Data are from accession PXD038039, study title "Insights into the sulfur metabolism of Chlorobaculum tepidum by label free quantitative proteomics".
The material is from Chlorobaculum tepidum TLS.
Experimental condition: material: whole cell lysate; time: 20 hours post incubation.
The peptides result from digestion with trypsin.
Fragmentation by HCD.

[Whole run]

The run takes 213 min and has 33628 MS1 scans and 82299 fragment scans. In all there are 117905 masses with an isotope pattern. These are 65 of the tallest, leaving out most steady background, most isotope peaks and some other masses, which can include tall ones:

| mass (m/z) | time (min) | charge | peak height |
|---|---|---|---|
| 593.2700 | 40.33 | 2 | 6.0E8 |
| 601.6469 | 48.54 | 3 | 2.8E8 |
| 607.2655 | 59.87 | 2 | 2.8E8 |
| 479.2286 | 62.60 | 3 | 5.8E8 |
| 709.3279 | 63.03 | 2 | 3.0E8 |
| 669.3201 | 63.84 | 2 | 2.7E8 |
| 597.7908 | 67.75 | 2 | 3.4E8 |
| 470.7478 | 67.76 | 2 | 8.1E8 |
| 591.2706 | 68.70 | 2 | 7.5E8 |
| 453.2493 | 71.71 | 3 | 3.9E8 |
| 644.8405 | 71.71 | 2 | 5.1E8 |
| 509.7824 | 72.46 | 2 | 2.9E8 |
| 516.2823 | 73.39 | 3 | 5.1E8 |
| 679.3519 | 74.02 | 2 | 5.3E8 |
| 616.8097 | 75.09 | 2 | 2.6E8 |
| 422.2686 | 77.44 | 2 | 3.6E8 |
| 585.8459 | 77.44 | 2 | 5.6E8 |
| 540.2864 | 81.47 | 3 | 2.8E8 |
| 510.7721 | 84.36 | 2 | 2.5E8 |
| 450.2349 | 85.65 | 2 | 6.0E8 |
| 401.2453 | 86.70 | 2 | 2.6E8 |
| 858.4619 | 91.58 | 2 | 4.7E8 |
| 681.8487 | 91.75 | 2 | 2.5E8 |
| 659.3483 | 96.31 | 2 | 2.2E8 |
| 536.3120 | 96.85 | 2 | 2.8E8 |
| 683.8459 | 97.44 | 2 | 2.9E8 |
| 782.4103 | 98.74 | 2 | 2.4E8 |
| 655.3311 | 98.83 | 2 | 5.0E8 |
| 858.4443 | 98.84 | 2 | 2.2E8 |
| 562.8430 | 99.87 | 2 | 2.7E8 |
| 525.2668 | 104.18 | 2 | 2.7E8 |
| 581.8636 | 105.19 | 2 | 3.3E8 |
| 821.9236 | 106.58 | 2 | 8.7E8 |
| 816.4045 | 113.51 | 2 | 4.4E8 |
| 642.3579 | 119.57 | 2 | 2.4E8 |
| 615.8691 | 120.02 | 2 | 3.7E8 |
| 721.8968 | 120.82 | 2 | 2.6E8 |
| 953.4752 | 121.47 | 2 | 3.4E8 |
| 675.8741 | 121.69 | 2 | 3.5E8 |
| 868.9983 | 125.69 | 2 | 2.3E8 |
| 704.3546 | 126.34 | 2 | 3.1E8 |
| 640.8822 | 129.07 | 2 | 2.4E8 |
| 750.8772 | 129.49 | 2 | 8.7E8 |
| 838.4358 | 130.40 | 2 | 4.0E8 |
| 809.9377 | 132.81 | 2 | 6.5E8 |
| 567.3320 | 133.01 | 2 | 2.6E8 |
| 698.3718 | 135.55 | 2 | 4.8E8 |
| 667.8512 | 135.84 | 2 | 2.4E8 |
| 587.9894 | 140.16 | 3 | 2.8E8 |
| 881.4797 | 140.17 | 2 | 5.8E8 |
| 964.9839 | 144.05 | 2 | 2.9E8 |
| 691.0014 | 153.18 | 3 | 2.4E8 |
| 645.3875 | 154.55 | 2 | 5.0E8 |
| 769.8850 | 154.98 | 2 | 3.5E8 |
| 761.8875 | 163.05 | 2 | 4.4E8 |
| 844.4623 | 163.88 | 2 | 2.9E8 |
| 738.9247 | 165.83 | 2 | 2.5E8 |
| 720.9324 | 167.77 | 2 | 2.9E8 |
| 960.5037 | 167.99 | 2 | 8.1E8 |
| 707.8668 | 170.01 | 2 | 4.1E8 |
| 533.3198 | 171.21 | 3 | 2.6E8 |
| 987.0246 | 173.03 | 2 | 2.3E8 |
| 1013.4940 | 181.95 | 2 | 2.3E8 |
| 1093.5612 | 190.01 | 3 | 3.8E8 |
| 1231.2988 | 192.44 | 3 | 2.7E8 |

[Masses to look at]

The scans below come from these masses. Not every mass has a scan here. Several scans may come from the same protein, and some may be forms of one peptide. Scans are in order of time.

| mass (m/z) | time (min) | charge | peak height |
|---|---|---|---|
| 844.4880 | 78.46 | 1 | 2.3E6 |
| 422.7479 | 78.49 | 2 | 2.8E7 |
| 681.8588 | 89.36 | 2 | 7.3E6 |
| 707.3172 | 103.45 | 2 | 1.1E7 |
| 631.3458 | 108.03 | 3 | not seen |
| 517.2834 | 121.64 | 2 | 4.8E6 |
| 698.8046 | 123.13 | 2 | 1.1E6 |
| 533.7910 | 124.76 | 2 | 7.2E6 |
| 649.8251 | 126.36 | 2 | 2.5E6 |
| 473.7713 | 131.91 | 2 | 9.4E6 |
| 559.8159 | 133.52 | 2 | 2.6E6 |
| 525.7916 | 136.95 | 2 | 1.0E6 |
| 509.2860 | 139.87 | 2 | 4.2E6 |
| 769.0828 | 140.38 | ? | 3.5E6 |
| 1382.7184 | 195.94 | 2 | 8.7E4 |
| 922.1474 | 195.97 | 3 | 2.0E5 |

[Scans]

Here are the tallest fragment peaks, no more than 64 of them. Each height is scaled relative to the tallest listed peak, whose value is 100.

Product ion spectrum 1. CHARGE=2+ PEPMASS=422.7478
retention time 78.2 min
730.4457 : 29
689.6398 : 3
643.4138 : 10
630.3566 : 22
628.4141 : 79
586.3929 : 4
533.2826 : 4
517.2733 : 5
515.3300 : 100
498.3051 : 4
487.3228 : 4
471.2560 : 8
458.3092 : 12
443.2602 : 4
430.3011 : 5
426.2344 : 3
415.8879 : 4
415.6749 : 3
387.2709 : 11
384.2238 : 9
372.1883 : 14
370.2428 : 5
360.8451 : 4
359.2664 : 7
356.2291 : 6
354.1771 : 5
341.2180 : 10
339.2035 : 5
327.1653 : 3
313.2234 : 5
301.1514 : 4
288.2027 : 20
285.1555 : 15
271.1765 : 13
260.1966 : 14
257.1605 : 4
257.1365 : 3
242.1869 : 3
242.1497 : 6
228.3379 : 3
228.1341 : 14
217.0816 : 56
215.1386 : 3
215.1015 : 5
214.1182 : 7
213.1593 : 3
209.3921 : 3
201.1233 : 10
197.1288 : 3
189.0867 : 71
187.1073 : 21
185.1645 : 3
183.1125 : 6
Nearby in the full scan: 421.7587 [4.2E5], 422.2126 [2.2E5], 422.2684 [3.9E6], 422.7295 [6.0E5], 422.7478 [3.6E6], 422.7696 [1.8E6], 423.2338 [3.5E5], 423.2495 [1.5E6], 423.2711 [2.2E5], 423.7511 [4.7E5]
Marked peaks:
VI-CO internal	185.1645
a2	189.0867
VI internal	213.1593
b2	217.0816
GAV internal	228.1341
LGA internal	242.1497
y2-NH3	271.1765
y2	288.2027
LGAV internal	341.2180
y3-NH3	370.2428
y3	387.2709
y4	458.3092
y5-NH3	498.3051
y5	515.3300
y6	628.4141
Leading candidate: SELGAVIR [0.99]
Source protein: Phenylalanine--tRNA ligase beta subunit (pheT, Q8KEF9)
Probably co-isolated: LSGGVAVLK [z=2] - b2 201.1233, y2 260.1966, y3 359.2664, y4 430.3011, y6 586.3929, y7 643.4138, y8 730.4457

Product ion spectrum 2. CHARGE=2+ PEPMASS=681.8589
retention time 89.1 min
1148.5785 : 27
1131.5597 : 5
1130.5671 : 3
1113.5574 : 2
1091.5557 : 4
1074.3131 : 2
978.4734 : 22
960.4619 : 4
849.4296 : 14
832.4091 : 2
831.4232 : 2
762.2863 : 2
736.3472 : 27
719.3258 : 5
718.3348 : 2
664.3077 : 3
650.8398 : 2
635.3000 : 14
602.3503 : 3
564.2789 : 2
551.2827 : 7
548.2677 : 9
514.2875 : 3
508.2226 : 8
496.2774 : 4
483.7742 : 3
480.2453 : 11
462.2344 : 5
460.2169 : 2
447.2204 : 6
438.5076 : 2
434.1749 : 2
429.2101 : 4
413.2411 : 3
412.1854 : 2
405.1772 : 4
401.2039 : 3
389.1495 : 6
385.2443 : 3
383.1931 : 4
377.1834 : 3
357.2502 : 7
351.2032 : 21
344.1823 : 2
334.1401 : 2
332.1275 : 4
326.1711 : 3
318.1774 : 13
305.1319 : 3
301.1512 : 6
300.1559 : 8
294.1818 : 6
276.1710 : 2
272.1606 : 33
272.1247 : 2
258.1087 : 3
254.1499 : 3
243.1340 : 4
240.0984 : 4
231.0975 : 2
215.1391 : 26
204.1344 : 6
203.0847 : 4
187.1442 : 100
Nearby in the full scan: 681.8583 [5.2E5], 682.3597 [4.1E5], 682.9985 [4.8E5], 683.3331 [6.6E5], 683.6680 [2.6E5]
Marked peaks:
a2	187.1442
y2	204.1344
b2	215.1391
TE internal	231.0975
IE internal	243.1340
b3-H2O	254.1499
b3	272.1606
GIE internal	300.1559
y3-NH3	301.1512
y3	318.1774
EIT-H2O internal	326.1711
EIT internal	344.1823
a4	357.2502
b4	385.2443
IGIE internal	413.2411
y4-H2O	429.2101
y4	447.2204
b5-H2O	496.2774
b5	514.2875
y5	548.2677
y6	635.3000
y7-H2O	718.3348
y7-NH3	719.3258
y7	736.3472
y8-H2O	831.4232
y8-NH3	832.4091
y8	849.4296
y9-H2O	960.4619
y9	978.4734
y10	1091.5557
y11-H2O	1130.5671
y11-NH3	1131.5597
y11	1148.5785
Leading candidate: TIGIEITSTENGK [0.99]
Source protein: Phenylalanine--tRNA ligase beta subunit (pheT, Q8KEF9)

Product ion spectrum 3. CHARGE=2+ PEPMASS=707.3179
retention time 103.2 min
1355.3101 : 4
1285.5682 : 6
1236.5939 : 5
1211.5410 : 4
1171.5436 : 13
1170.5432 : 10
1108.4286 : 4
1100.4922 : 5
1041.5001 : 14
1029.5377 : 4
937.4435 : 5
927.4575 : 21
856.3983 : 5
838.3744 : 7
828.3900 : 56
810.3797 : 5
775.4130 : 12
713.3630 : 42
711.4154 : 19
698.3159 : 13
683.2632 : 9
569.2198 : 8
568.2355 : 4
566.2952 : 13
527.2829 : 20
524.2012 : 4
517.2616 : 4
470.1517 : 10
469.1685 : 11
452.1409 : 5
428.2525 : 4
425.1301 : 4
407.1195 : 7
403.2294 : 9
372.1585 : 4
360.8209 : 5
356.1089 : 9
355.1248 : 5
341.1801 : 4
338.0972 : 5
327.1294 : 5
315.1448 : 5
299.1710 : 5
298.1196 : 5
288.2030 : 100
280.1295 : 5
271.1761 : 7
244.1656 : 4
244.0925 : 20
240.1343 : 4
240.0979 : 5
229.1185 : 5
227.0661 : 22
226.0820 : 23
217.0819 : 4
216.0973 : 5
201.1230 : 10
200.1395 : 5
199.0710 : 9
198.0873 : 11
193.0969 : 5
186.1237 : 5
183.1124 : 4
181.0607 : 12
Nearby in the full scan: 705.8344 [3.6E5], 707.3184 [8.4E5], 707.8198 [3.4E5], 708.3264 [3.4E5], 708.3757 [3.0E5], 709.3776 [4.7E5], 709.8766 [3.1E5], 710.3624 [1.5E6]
Marked peaks:
DL-CO internal	201.1230
a2	216.0973
b2-H2O	226.0820
b2-NH3	227.0661
DL internal	229.1185
b2	244.0925
y2-NH3	271.1761
y2	288.2030
b3-H2O	355.1248
b3-NH3	356.1089
y3	403.2294
b4-H2O	469.1685
b4-NH3	470.1517
y4	566.2952
b5-H2O	568.2355
b5-NH3	569.2198
b6-H2O	683.2632
parent-H2O++	698.3159
y5	713.3630
y6-H2O	810.3797
y6	828.3900
y7	927.4575
y8	1041.5001
b9-H2O	1108.4286
y9	1170.5432
y9 isotope	1171.5436
y10	1285.5682
Leading candidate: QDENVDFYDLR [0.99]
Source protein: Phenylalanine--tRNA ligase beta subunit (pheT, Q8KEF9)

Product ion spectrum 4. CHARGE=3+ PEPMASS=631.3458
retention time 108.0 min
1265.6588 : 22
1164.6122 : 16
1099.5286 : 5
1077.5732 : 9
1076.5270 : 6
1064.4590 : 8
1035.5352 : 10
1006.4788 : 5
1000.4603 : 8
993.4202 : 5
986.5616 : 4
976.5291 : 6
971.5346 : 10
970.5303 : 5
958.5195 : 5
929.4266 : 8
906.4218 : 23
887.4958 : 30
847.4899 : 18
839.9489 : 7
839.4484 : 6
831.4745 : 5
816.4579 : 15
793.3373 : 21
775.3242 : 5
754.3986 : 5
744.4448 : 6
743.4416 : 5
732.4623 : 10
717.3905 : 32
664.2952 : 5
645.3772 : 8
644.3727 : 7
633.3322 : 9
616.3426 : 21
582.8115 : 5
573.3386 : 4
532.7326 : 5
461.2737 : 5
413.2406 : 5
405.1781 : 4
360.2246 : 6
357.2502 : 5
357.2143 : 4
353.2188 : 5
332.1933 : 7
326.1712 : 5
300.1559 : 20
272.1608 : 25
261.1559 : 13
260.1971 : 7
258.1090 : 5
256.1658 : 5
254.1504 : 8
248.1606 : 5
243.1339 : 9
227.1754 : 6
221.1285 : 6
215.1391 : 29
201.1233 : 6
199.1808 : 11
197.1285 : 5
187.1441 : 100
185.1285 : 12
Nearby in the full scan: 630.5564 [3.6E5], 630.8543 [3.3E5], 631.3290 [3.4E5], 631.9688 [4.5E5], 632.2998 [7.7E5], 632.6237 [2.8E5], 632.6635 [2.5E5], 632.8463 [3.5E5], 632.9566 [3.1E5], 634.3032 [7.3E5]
Compared with scan 2, this peptide measures about 529.31 Da heavier. Recurring here: scan 2's b2 and b3. Moved by the same mass: that scan's y3 to 847.4899 (y8 here), y4 to 976.5291 (y9 here), y5 to 1077.5732 (y10 here), y6 to 1164.6122 (y11 here), y7 to 1265.6588 (y12 here).
Marked peaks:
a2	187.1441
b2-H2O	197.1285
b2	215.1391
IE internal	243.1339
b3-H2O	254.1504
y2	260.1971
b3	272.1608
GIE internal	300.1559
IGIE internal	413.2406
y11++	582.8115
y12++	633.3322
y7	732.4623
y14++	754.3986
y16++	839.4484
y16++ isotope	839.9489
y8	847.4899
y9-H2O	958.5195
y9	976.5291
y10	1077.5732
y11	1164.6122
y12	1265.6588
Leading candidate: TIGIEITSTEN[Deamidated]GKTSVLK [0.99]
Source protein: Phenylalanine--tRNA ligase beta subunit (pheT, Q8KEF9)

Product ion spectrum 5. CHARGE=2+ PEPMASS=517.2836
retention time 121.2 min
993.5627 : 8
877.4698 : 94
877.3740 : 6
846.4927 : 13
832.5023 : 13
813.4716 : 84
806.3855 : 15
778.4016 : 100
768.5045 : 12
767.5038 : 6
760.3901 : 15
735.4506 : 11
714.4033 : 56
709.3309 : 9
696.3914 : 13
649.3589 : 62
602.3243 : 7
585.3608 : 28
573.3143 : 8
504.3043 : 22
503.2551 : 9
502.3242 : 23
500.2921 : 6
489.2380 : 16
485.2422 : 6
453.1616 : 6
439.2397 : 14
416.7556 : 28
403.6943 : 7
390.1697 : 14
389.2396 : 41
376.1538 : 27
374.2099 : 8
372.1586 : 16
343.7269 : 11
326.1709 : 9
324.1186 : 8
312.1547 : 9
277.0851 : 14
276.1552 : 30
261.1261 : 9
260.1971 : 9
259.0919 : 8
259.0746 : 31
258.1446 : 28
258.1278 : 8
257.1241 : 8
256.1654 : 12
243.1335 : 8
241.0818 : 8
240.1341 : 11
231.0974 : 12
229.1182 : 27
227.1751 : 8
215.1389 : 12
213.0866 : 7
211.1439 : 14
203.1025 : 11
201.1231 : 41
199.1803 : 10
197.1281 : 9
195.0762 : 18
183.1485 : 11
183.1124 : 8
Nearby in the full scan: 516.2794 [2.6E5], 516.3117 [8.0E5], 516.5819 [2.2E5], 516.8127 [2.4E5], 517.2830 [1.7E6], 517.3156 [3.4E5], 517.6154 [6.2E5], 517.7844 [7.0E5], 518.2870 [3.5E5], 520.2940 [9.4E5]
Marked peaks:
b3	256.1654
y2-H2O	258.1446
y2	276.1552
EM[Oxidation]L-H2O internal	372.1586
M[Oxidation]LL internal	374.2099
VEM[Oxidation] internal	376.1538
y3	389.2396
EM[Oxidation]L internal	390.1697
y7++	439.2397
VEM[Oxidation]L internal	489.2380
y4	502.3242
EM[Oxidation]LL internal	503.2551
y5-CH4SO	585.3608
y5	649.3589
y6-CH4SO	714.4033
y6-H2O	760.3901
y6	778.4016
y7-CH4SO	813.4716
y7	877.4698
Leading candidate: GVVEM[Oxidation]LLEK [0.99]
Source protein: Phenylalanine--tRNA ligase beta subunit (pheT, Q8KEF9)

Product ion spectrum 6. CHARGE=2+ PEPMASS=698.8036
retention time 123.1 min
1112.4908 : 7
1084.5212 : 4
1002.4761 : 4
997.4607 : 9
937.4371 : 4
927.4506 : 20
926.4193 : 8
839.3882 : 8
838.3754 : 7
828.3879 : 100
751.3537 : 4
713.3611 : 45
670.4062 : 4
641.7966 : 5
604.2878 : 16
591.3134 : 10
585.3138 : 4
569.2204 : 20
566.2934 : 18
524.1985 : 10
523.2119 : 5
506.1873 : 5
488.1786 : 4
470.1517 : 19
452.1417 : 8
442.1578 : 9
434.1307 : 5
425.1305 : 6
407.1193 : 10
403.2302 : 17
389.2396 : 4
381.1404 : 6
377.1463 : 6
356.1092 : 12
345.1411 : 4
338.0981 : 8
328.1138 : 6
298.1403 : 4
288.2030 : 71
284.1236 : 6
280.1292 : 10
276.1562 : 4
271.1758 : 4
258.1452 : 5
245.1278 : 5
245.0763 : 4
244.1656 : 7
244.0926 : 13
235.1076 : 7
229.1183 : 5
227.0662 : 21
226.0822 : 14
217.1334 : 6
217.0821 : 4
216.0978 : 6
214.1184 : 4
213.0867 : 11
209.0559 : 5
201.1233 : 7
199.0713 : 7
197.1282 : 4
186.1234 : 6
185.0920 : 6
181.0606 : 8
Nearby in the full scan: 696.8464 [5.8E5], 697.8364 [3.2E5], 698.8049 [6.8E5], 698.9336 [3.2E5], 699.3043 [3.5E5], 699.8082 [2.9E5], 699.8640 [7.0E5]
Compared with scan 3, the neutral mass is about 17.03 Da lighter. The peaks in common include that scan's y2, y3, y4, y5, y6 and y7. Shifted by that mass: that scan's b2 to 227.0662.
Marked peaks:
NV-CO internal	186.1234
a2	199.0713
DL-CO internal	201.1233
b2-H2O	209.0559
NV internal	214.1184
EN-CO internal	216.0978
DE-CO internal	217.0821
EN-H2O internal	226.0822
b2	227.0662
DL internal	229.1183
EN internal	244.0926
DE internal	245.0763
y2-NH3	271.1758
y2	288.2030
a3	328.1138
b3-H2O	338.0981
b3	356.1092
y3	403.2302
a4	442.1578
b4-H2O	452.1417
b4	470.1517
y4	566.2934
b5	569.2204
y5	713.3611
y6	828.3879
y7	927.4506
Leading candidate: [Gln->pyro-Glu]-QDENVDFYDLR [0.99]
Source protein: Phenylalanine--tRNA ligase beta subunit (pheT, Q8KEF9)

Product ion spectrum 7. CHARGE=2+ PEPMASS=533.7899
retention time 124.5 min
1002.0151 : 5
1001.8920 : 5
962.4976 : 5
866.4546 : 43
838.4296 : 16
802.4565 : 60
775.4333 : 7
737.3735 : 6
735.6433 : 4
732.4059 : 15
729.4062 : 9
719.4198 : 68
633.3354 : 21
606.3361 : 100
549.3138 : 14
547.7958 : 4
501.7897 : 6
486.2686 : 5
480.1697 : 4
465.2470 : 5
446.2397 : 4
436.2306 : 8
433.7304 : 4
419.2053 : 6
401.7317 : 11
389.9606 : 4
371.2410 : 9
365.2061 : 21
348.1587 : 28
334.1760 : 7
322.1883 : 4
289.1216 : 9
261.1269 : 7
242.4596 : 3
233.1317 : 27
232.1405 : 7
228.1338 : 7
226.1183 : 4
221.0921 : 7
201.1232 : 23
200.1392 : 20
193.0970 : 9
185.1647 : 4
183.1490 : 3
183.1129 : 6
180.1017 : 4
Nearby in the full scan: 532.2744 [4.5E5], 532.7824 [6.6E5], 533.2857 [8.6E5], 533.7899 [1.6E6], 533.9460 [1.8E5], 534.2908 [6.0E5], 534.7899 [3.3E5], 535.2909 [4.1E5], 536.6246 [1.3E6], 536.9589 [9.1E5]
Marked peaks:
b2-H2O	183.1129
LN-CO internal	200.1392
b2	201.1232
LN internal	228.1338
IM[Oxidation]-CO internal	233.1317
IM[Oxidation] internal	261.1269
y2	322.1883
b3	348.1587
y7-CH4SO++	401.7317
y3-NH3	419.2053
y7++	433.7304
y3	436.2306
parent-CH4SO++	501.7897
y4	549.3138
y5	606.3361
y6	719.4198
y7-CH4SO	802.4565
y7	866.4546
Leading candidate: SIM[Oxidation]IGLNFR [0.99]
Source protein: Phenylalanine--tRNA ligase beta subunit (pheT, Q8KEF9)
Probably co-isolated: GYIVFDVPR [z=2] - b2 221.0921, b3 334.1760, y3 371.2410, y4 486.2686, y5 633.3354, y6 732.4059

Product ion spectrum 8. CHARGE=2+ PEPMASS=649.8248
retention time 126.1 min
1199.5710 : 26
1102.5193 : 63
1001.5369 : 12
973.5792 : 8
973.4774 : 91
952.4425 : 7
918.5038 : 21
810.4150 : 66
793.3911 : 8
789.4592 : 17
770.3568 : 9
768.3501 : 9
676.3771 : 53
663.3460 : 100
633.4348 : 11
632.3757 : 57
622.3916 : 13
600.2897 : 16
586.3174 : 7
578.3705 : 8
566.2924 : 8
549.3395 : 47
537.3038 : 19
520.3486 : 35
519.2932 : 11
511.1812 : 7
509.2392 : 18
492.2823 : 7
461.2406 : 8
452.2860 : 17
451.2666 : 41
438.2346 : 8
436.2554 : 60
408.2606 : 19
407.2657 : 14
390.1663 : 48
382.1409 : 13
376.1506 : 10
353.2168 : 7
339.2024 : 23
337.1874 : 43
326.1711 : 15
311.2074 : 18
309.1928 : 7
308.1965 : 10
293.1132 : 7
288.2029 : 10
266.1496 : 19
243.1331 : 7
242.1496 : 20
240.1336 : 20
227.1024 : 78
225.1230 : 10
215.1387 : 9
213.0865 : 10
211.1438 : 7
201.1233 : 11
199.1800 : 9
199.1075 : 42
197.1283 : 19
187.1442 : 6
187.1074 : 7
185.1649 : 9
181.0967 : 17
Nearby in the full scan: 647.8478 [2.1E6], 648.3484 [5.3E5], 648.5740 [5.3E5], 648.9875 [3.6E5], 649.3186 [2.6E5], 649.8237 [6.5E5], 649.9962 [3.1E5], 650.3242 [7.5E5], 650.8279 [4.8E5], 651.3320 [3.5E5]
Marked peaks:
b2	197.1283
y2	288.2029
b3	326.1711
PDY internal	376.1506
PEY internal	390.1663
y3	451.2666
y4	566.2924
y9++	600.2897
y5	663.3460
y6-NH3	793.3911
y6	810.4150
y7	973.4774
y8	1102.5193
y9	1199.5710
Leading candidate: VPEYFPDYLR [0.99]
Source protein: Phenylalanine--tRNA ligase beta subunit (pheT, Q8KEF9)

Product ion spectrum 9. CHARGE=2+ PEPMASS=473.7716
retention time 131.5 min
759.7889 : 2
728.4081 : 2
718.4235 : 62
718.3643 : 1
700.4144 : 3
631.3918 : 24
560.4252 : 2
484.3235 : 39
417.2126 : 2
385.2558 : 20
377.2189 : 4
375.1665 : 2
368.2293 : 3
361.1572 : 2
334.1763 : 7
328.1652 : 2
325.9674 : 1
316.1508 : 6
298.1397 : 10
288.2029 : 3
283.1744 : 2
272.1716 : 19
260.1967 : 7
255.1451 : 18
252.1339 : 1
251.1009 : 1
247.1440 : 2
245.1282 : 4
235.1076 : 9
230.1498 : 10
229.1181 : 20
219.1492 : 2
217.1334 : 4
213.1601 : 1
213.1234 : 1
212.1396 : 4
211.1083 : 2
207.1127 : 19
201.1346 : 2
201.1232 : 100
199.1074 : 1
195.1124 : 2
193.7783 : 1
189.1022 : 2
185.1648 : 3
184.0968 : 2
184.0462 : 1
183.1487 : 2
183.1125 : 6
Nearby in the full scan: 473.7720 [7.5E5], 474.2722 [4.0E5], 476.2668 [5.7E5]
Marked peaks:
VL-CO internal	185.1648
a2	201.1232
SF-CO internal	207.1127
b2-H2O	211.1083
VL internal	213.1601
FV-CO internal	219.1492
b2	229.1181
SF internal	235.1076
FV internal	247.1440
y2-NH3	255.1451
y2	272.1716
b3-H2O	298.1397
b3	316.1508
SFV internal	334.1763
y3-NH3	368.2293
y3	385.2558
y4	484.3235
y5	631.3918
y6-H2O	700.4144
y6	718.4235
Leading candidate: DLSFVLPR [0.99]
Source protein: Phenylalanine--tRNA ligase beta subunit (pheT, Q8KEF9)

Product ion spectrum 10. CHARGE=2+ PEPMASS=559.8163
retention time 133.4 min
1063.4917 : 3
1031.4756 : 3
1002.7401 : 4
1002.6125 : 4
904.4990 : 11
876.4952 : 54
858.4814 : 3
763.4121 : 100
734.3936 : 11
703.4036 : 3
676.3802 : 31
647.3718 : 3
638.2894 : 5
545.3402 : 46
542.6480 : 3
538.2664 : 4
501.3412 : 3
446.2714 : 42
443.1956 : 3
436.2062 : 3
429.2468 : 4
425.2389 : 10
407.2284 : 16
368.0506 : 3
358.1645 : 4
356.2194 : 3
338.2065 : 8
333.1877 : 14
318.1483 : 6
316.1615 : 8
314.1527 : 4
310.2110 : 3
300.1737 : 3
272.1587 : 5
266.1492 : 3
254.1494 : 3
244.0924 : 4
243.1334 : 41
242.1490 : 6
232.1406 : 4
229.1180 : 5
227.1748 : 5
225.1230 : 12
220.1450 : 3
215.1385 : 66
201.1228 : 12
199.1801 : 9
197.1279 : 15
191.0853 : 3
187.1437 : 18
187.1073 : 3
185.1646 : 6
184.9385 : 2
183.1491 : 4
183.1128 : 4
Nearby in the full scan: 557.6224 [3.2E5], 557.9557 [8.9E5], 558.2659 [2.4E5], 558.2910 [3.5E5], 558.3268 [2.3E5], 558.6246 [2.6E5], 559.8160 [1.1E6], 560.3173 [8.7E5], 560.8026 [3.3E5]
Marked peaks:
LS-H2O internal	183.1128
LL-CO internal	199.1801
LS internal	201.1228
a2	215.1385
b2-H2O	225.1230
LL internal	227.1748
y2	232.1406
b2	243.1334
ITG-H2O internal	254.1494
ITG internal	272.1587
y3-NH3	316.1615
SMV internal	318.1483
y3	333.1877
b3-H2O	338.2065
b3	356.2194
b4-H2O	425.2389
y4-NH3	429.2468
y4	446.2714
y5	545.3402
y6	676.3802
y7	763.4121
y8-H2O	858.4814
y8	876.4952
Leading candidate: ELLSMVITGR [0.99]
Source protein: Phenylalanine--tRNA ligase beta subunit (pheT, Q8KEF9)

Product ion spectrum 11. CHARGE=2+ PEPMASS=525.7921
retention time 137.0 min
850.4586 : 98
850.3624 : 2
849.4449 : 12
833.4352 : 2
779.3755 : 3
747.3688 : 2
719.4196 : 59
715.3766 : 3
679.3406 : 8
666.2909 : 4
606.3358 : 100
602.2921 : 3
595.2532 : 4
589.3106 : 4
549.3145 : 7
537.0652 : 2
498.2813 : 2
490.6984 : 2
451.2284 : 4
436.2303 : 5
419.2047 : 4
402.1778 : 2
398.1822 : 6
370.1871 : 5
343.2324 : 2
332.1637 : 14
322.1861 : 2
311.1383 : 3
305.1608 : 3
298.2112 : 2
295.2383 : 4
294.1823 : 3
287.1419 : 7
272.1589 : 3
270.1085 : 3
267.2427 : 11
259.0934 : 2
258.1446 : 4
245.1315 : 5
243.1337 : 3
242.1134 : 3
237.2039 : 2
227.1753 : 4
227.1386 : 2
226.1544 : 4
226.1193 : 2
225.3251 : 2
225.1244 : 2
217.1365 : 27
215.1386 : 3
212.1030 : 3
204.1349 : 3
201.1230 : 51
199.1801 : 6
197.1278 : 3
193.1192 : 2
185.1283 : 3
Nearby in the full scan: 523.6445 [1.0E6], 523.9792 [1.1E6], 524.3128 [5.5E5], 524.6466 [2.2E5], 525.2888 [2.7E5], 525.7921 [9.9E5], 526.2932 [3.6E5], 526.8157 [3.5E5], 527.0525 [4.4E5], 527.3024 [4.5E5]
Against scan 7, the neutral mass is about 16.00 Da lighter. Recurring here: scan 7's b2, y2, y3, y4, y5 and y6. Moved by the same mass: that scan's b3 to 332.1637, y7 to 850.4586.
Marked peaks:
b2	201.1230
IM-CO internal	217.1365
IM internal	245.1315
y2-NH3	305.1608
y2	322.1861
b3	332.1637
y3-NH3	419.2047
y3	436.2303
y4	549.3145
y5-NH3	589.3106
y5	606.3358
y6	719.4196
y7-NH3	833.4352
y7	850.4586
Leading candidate: SIMIGLNFR [0.99]
Source protein: Phenylalanine--tRNA ligase beta subunit (pheT, Q8KEF9)

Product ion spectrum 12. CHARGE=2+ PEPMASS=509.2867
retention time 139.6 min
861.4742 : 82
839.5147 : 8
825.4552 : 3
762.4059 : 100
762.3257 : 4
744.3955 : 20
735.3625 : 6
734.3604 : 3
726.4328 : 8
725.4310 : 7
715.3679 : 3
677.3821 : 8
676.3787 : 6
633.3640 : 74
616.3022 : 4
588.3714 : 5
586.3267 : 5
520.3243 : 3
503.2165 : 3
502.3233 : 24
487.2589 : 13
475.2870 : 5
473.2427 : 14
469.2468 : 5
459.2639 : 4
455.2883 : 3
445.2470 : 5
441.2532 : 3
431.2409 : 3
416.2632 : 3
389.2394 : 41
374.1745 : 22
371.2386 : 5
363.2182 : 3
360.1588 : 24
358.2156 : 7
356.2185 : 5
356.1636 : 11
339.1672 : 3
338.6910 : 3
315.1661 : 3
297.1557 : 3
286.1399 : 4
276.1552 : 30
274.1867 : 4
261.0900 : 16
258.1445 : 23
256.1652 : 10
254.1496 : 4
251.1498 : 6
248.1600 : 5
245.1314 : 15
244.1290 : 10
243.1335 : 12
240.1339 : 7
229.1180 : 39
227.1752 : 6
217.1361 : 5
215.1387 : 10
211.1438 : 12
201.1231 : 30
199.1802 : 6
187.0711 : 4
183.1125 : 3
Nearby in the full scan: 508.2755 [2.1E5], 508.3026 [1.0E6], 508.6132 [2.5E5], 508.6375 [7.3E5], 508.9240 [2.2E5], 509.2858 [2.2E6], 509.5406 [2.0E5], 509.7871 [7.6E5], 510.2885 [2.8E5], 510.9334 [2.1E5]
Against scan 5, the neutral mass is about 15.99 Da lighter. The peaks in common include scan 5's b3, y2, y3 and y4. Shifted by that mass, divided by the ion's charge: scan 5's y5 to 633.3640, y6 to 762.4059, y7 to 861.4742, y7++ to 431.2409.
Marked peaks:
LL-CO internal	199.1802
VE-CO internal	201.1231
LE-CO internal	215.1387
ML-CO internal	217.1361
LL internal	227.1752
VE internal	229.1180
LE internal	243.1335
ML internal	245.1314
b3	256.1652
y2-H2O	258.1445
EM internal	261.0900
y2	276.1552
EML-H2O internal	356.1636
LLE internal	356.2185
MLL internal	358.2156
VEM internal	360.1588
EML internal	374.1745
y3	389.2394
y7++	431.2409
VEML internal	473.2427
EMLL internal	487.2589
y4	502.3233
y5	633.3640
y6-H2O	744.3955
y6	762.4059
y7	861.4742
Leading candidate: GVVEMLLEK [0.99]
Source protein: Phenylalanine--tRNA ligase beta subunit (pheT, Q8KEF9)
Probably co-isolated: AVSGVASIIHLAGVTK [z=3] - y2 248.1600, b4 315.1661, y5 475.2870, y6 588.3714, y7 725.4310

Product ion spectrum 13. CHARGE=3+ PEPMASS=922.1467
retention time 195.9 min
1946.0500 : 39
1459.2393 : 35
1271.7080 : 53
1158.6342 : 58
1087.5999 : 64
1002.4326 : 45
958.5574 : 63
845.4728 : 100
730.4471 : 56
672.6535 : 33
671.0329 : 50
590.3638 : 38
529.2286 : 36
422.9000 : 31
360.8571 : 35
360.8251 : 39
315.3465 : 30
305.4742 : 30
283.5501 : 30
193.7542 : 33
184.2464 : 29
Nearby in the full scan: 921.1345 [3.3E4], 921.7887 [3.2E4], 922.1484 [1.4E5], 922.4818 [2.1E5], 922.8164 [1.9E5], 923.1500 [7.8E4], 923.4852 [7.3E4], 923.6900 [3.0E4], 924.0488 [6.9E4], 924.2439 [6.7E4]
Marked peaks:
y6	730.4471
y7	845.4728
y8	958.5574
y9	1087.5999
y10	1158.6342
Leading candidate: EVLDVFGLDQDVYLAELDVTLLER [0.90]
Source protein: Phenylalanine--tRNA ligase beta subunit (pheT, Q8KEF9)

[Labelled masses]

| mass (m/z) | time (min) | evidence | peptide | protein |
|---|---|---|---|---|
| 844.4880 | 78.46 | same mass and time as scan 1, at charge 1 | SELGAVIR | pheT |
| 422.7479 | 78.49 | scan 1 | SELGAVIR | pheT |
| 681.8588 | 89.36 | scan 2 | TIGIEITSTENGK | pheT |
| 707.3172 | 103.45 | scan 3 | QDENVDFYDLR | pheT |
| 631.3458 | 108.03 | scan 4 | TIGIEITSTEN[Deamidated]GKTSVLK | pheT |
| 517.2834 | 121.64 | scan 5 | GVVEM[Oxidation]LLEK | pheT |
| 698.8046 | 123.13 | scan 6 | [Gln->pyro-Glu]-QDENVDFYDLR | pheT |
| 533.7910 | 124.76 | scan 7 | SIM[Oxidation]IGLNFR | pheT |
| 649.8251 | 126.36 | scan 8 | VPEYFPDYLR | pheT |
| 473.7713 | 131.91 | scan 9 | DLSFVLPR | pheT |
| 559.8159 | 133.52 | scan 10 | ELLSMVITGR | pheT |
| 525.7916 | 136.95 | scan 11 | SIMIGLNFR | pheT |
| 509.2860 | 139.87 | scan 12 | GVVEMLLEK | pheT |
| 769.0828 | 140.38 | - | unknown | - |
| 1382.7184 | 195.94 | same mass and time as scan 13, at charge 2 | EVLDVFGLDQDVYLAELDVTLLER | pheT |
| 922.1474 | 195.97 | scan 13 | EVLDVFGLDQDVYLAELDVTLLER | pheT |

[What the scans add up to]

- Scans 1, 2, 3, 4, 5, 6, 7, 8, 9, 10, 11, 12 and 13: 10 peptides of Phenylalanine--tRNA ligase beta subunit (pheT, Q8KEF9). These scans cover residues 494-512, 599-608, 617-636, 652-669, 679-702, 722-729 and 801-808 of its 810 residues.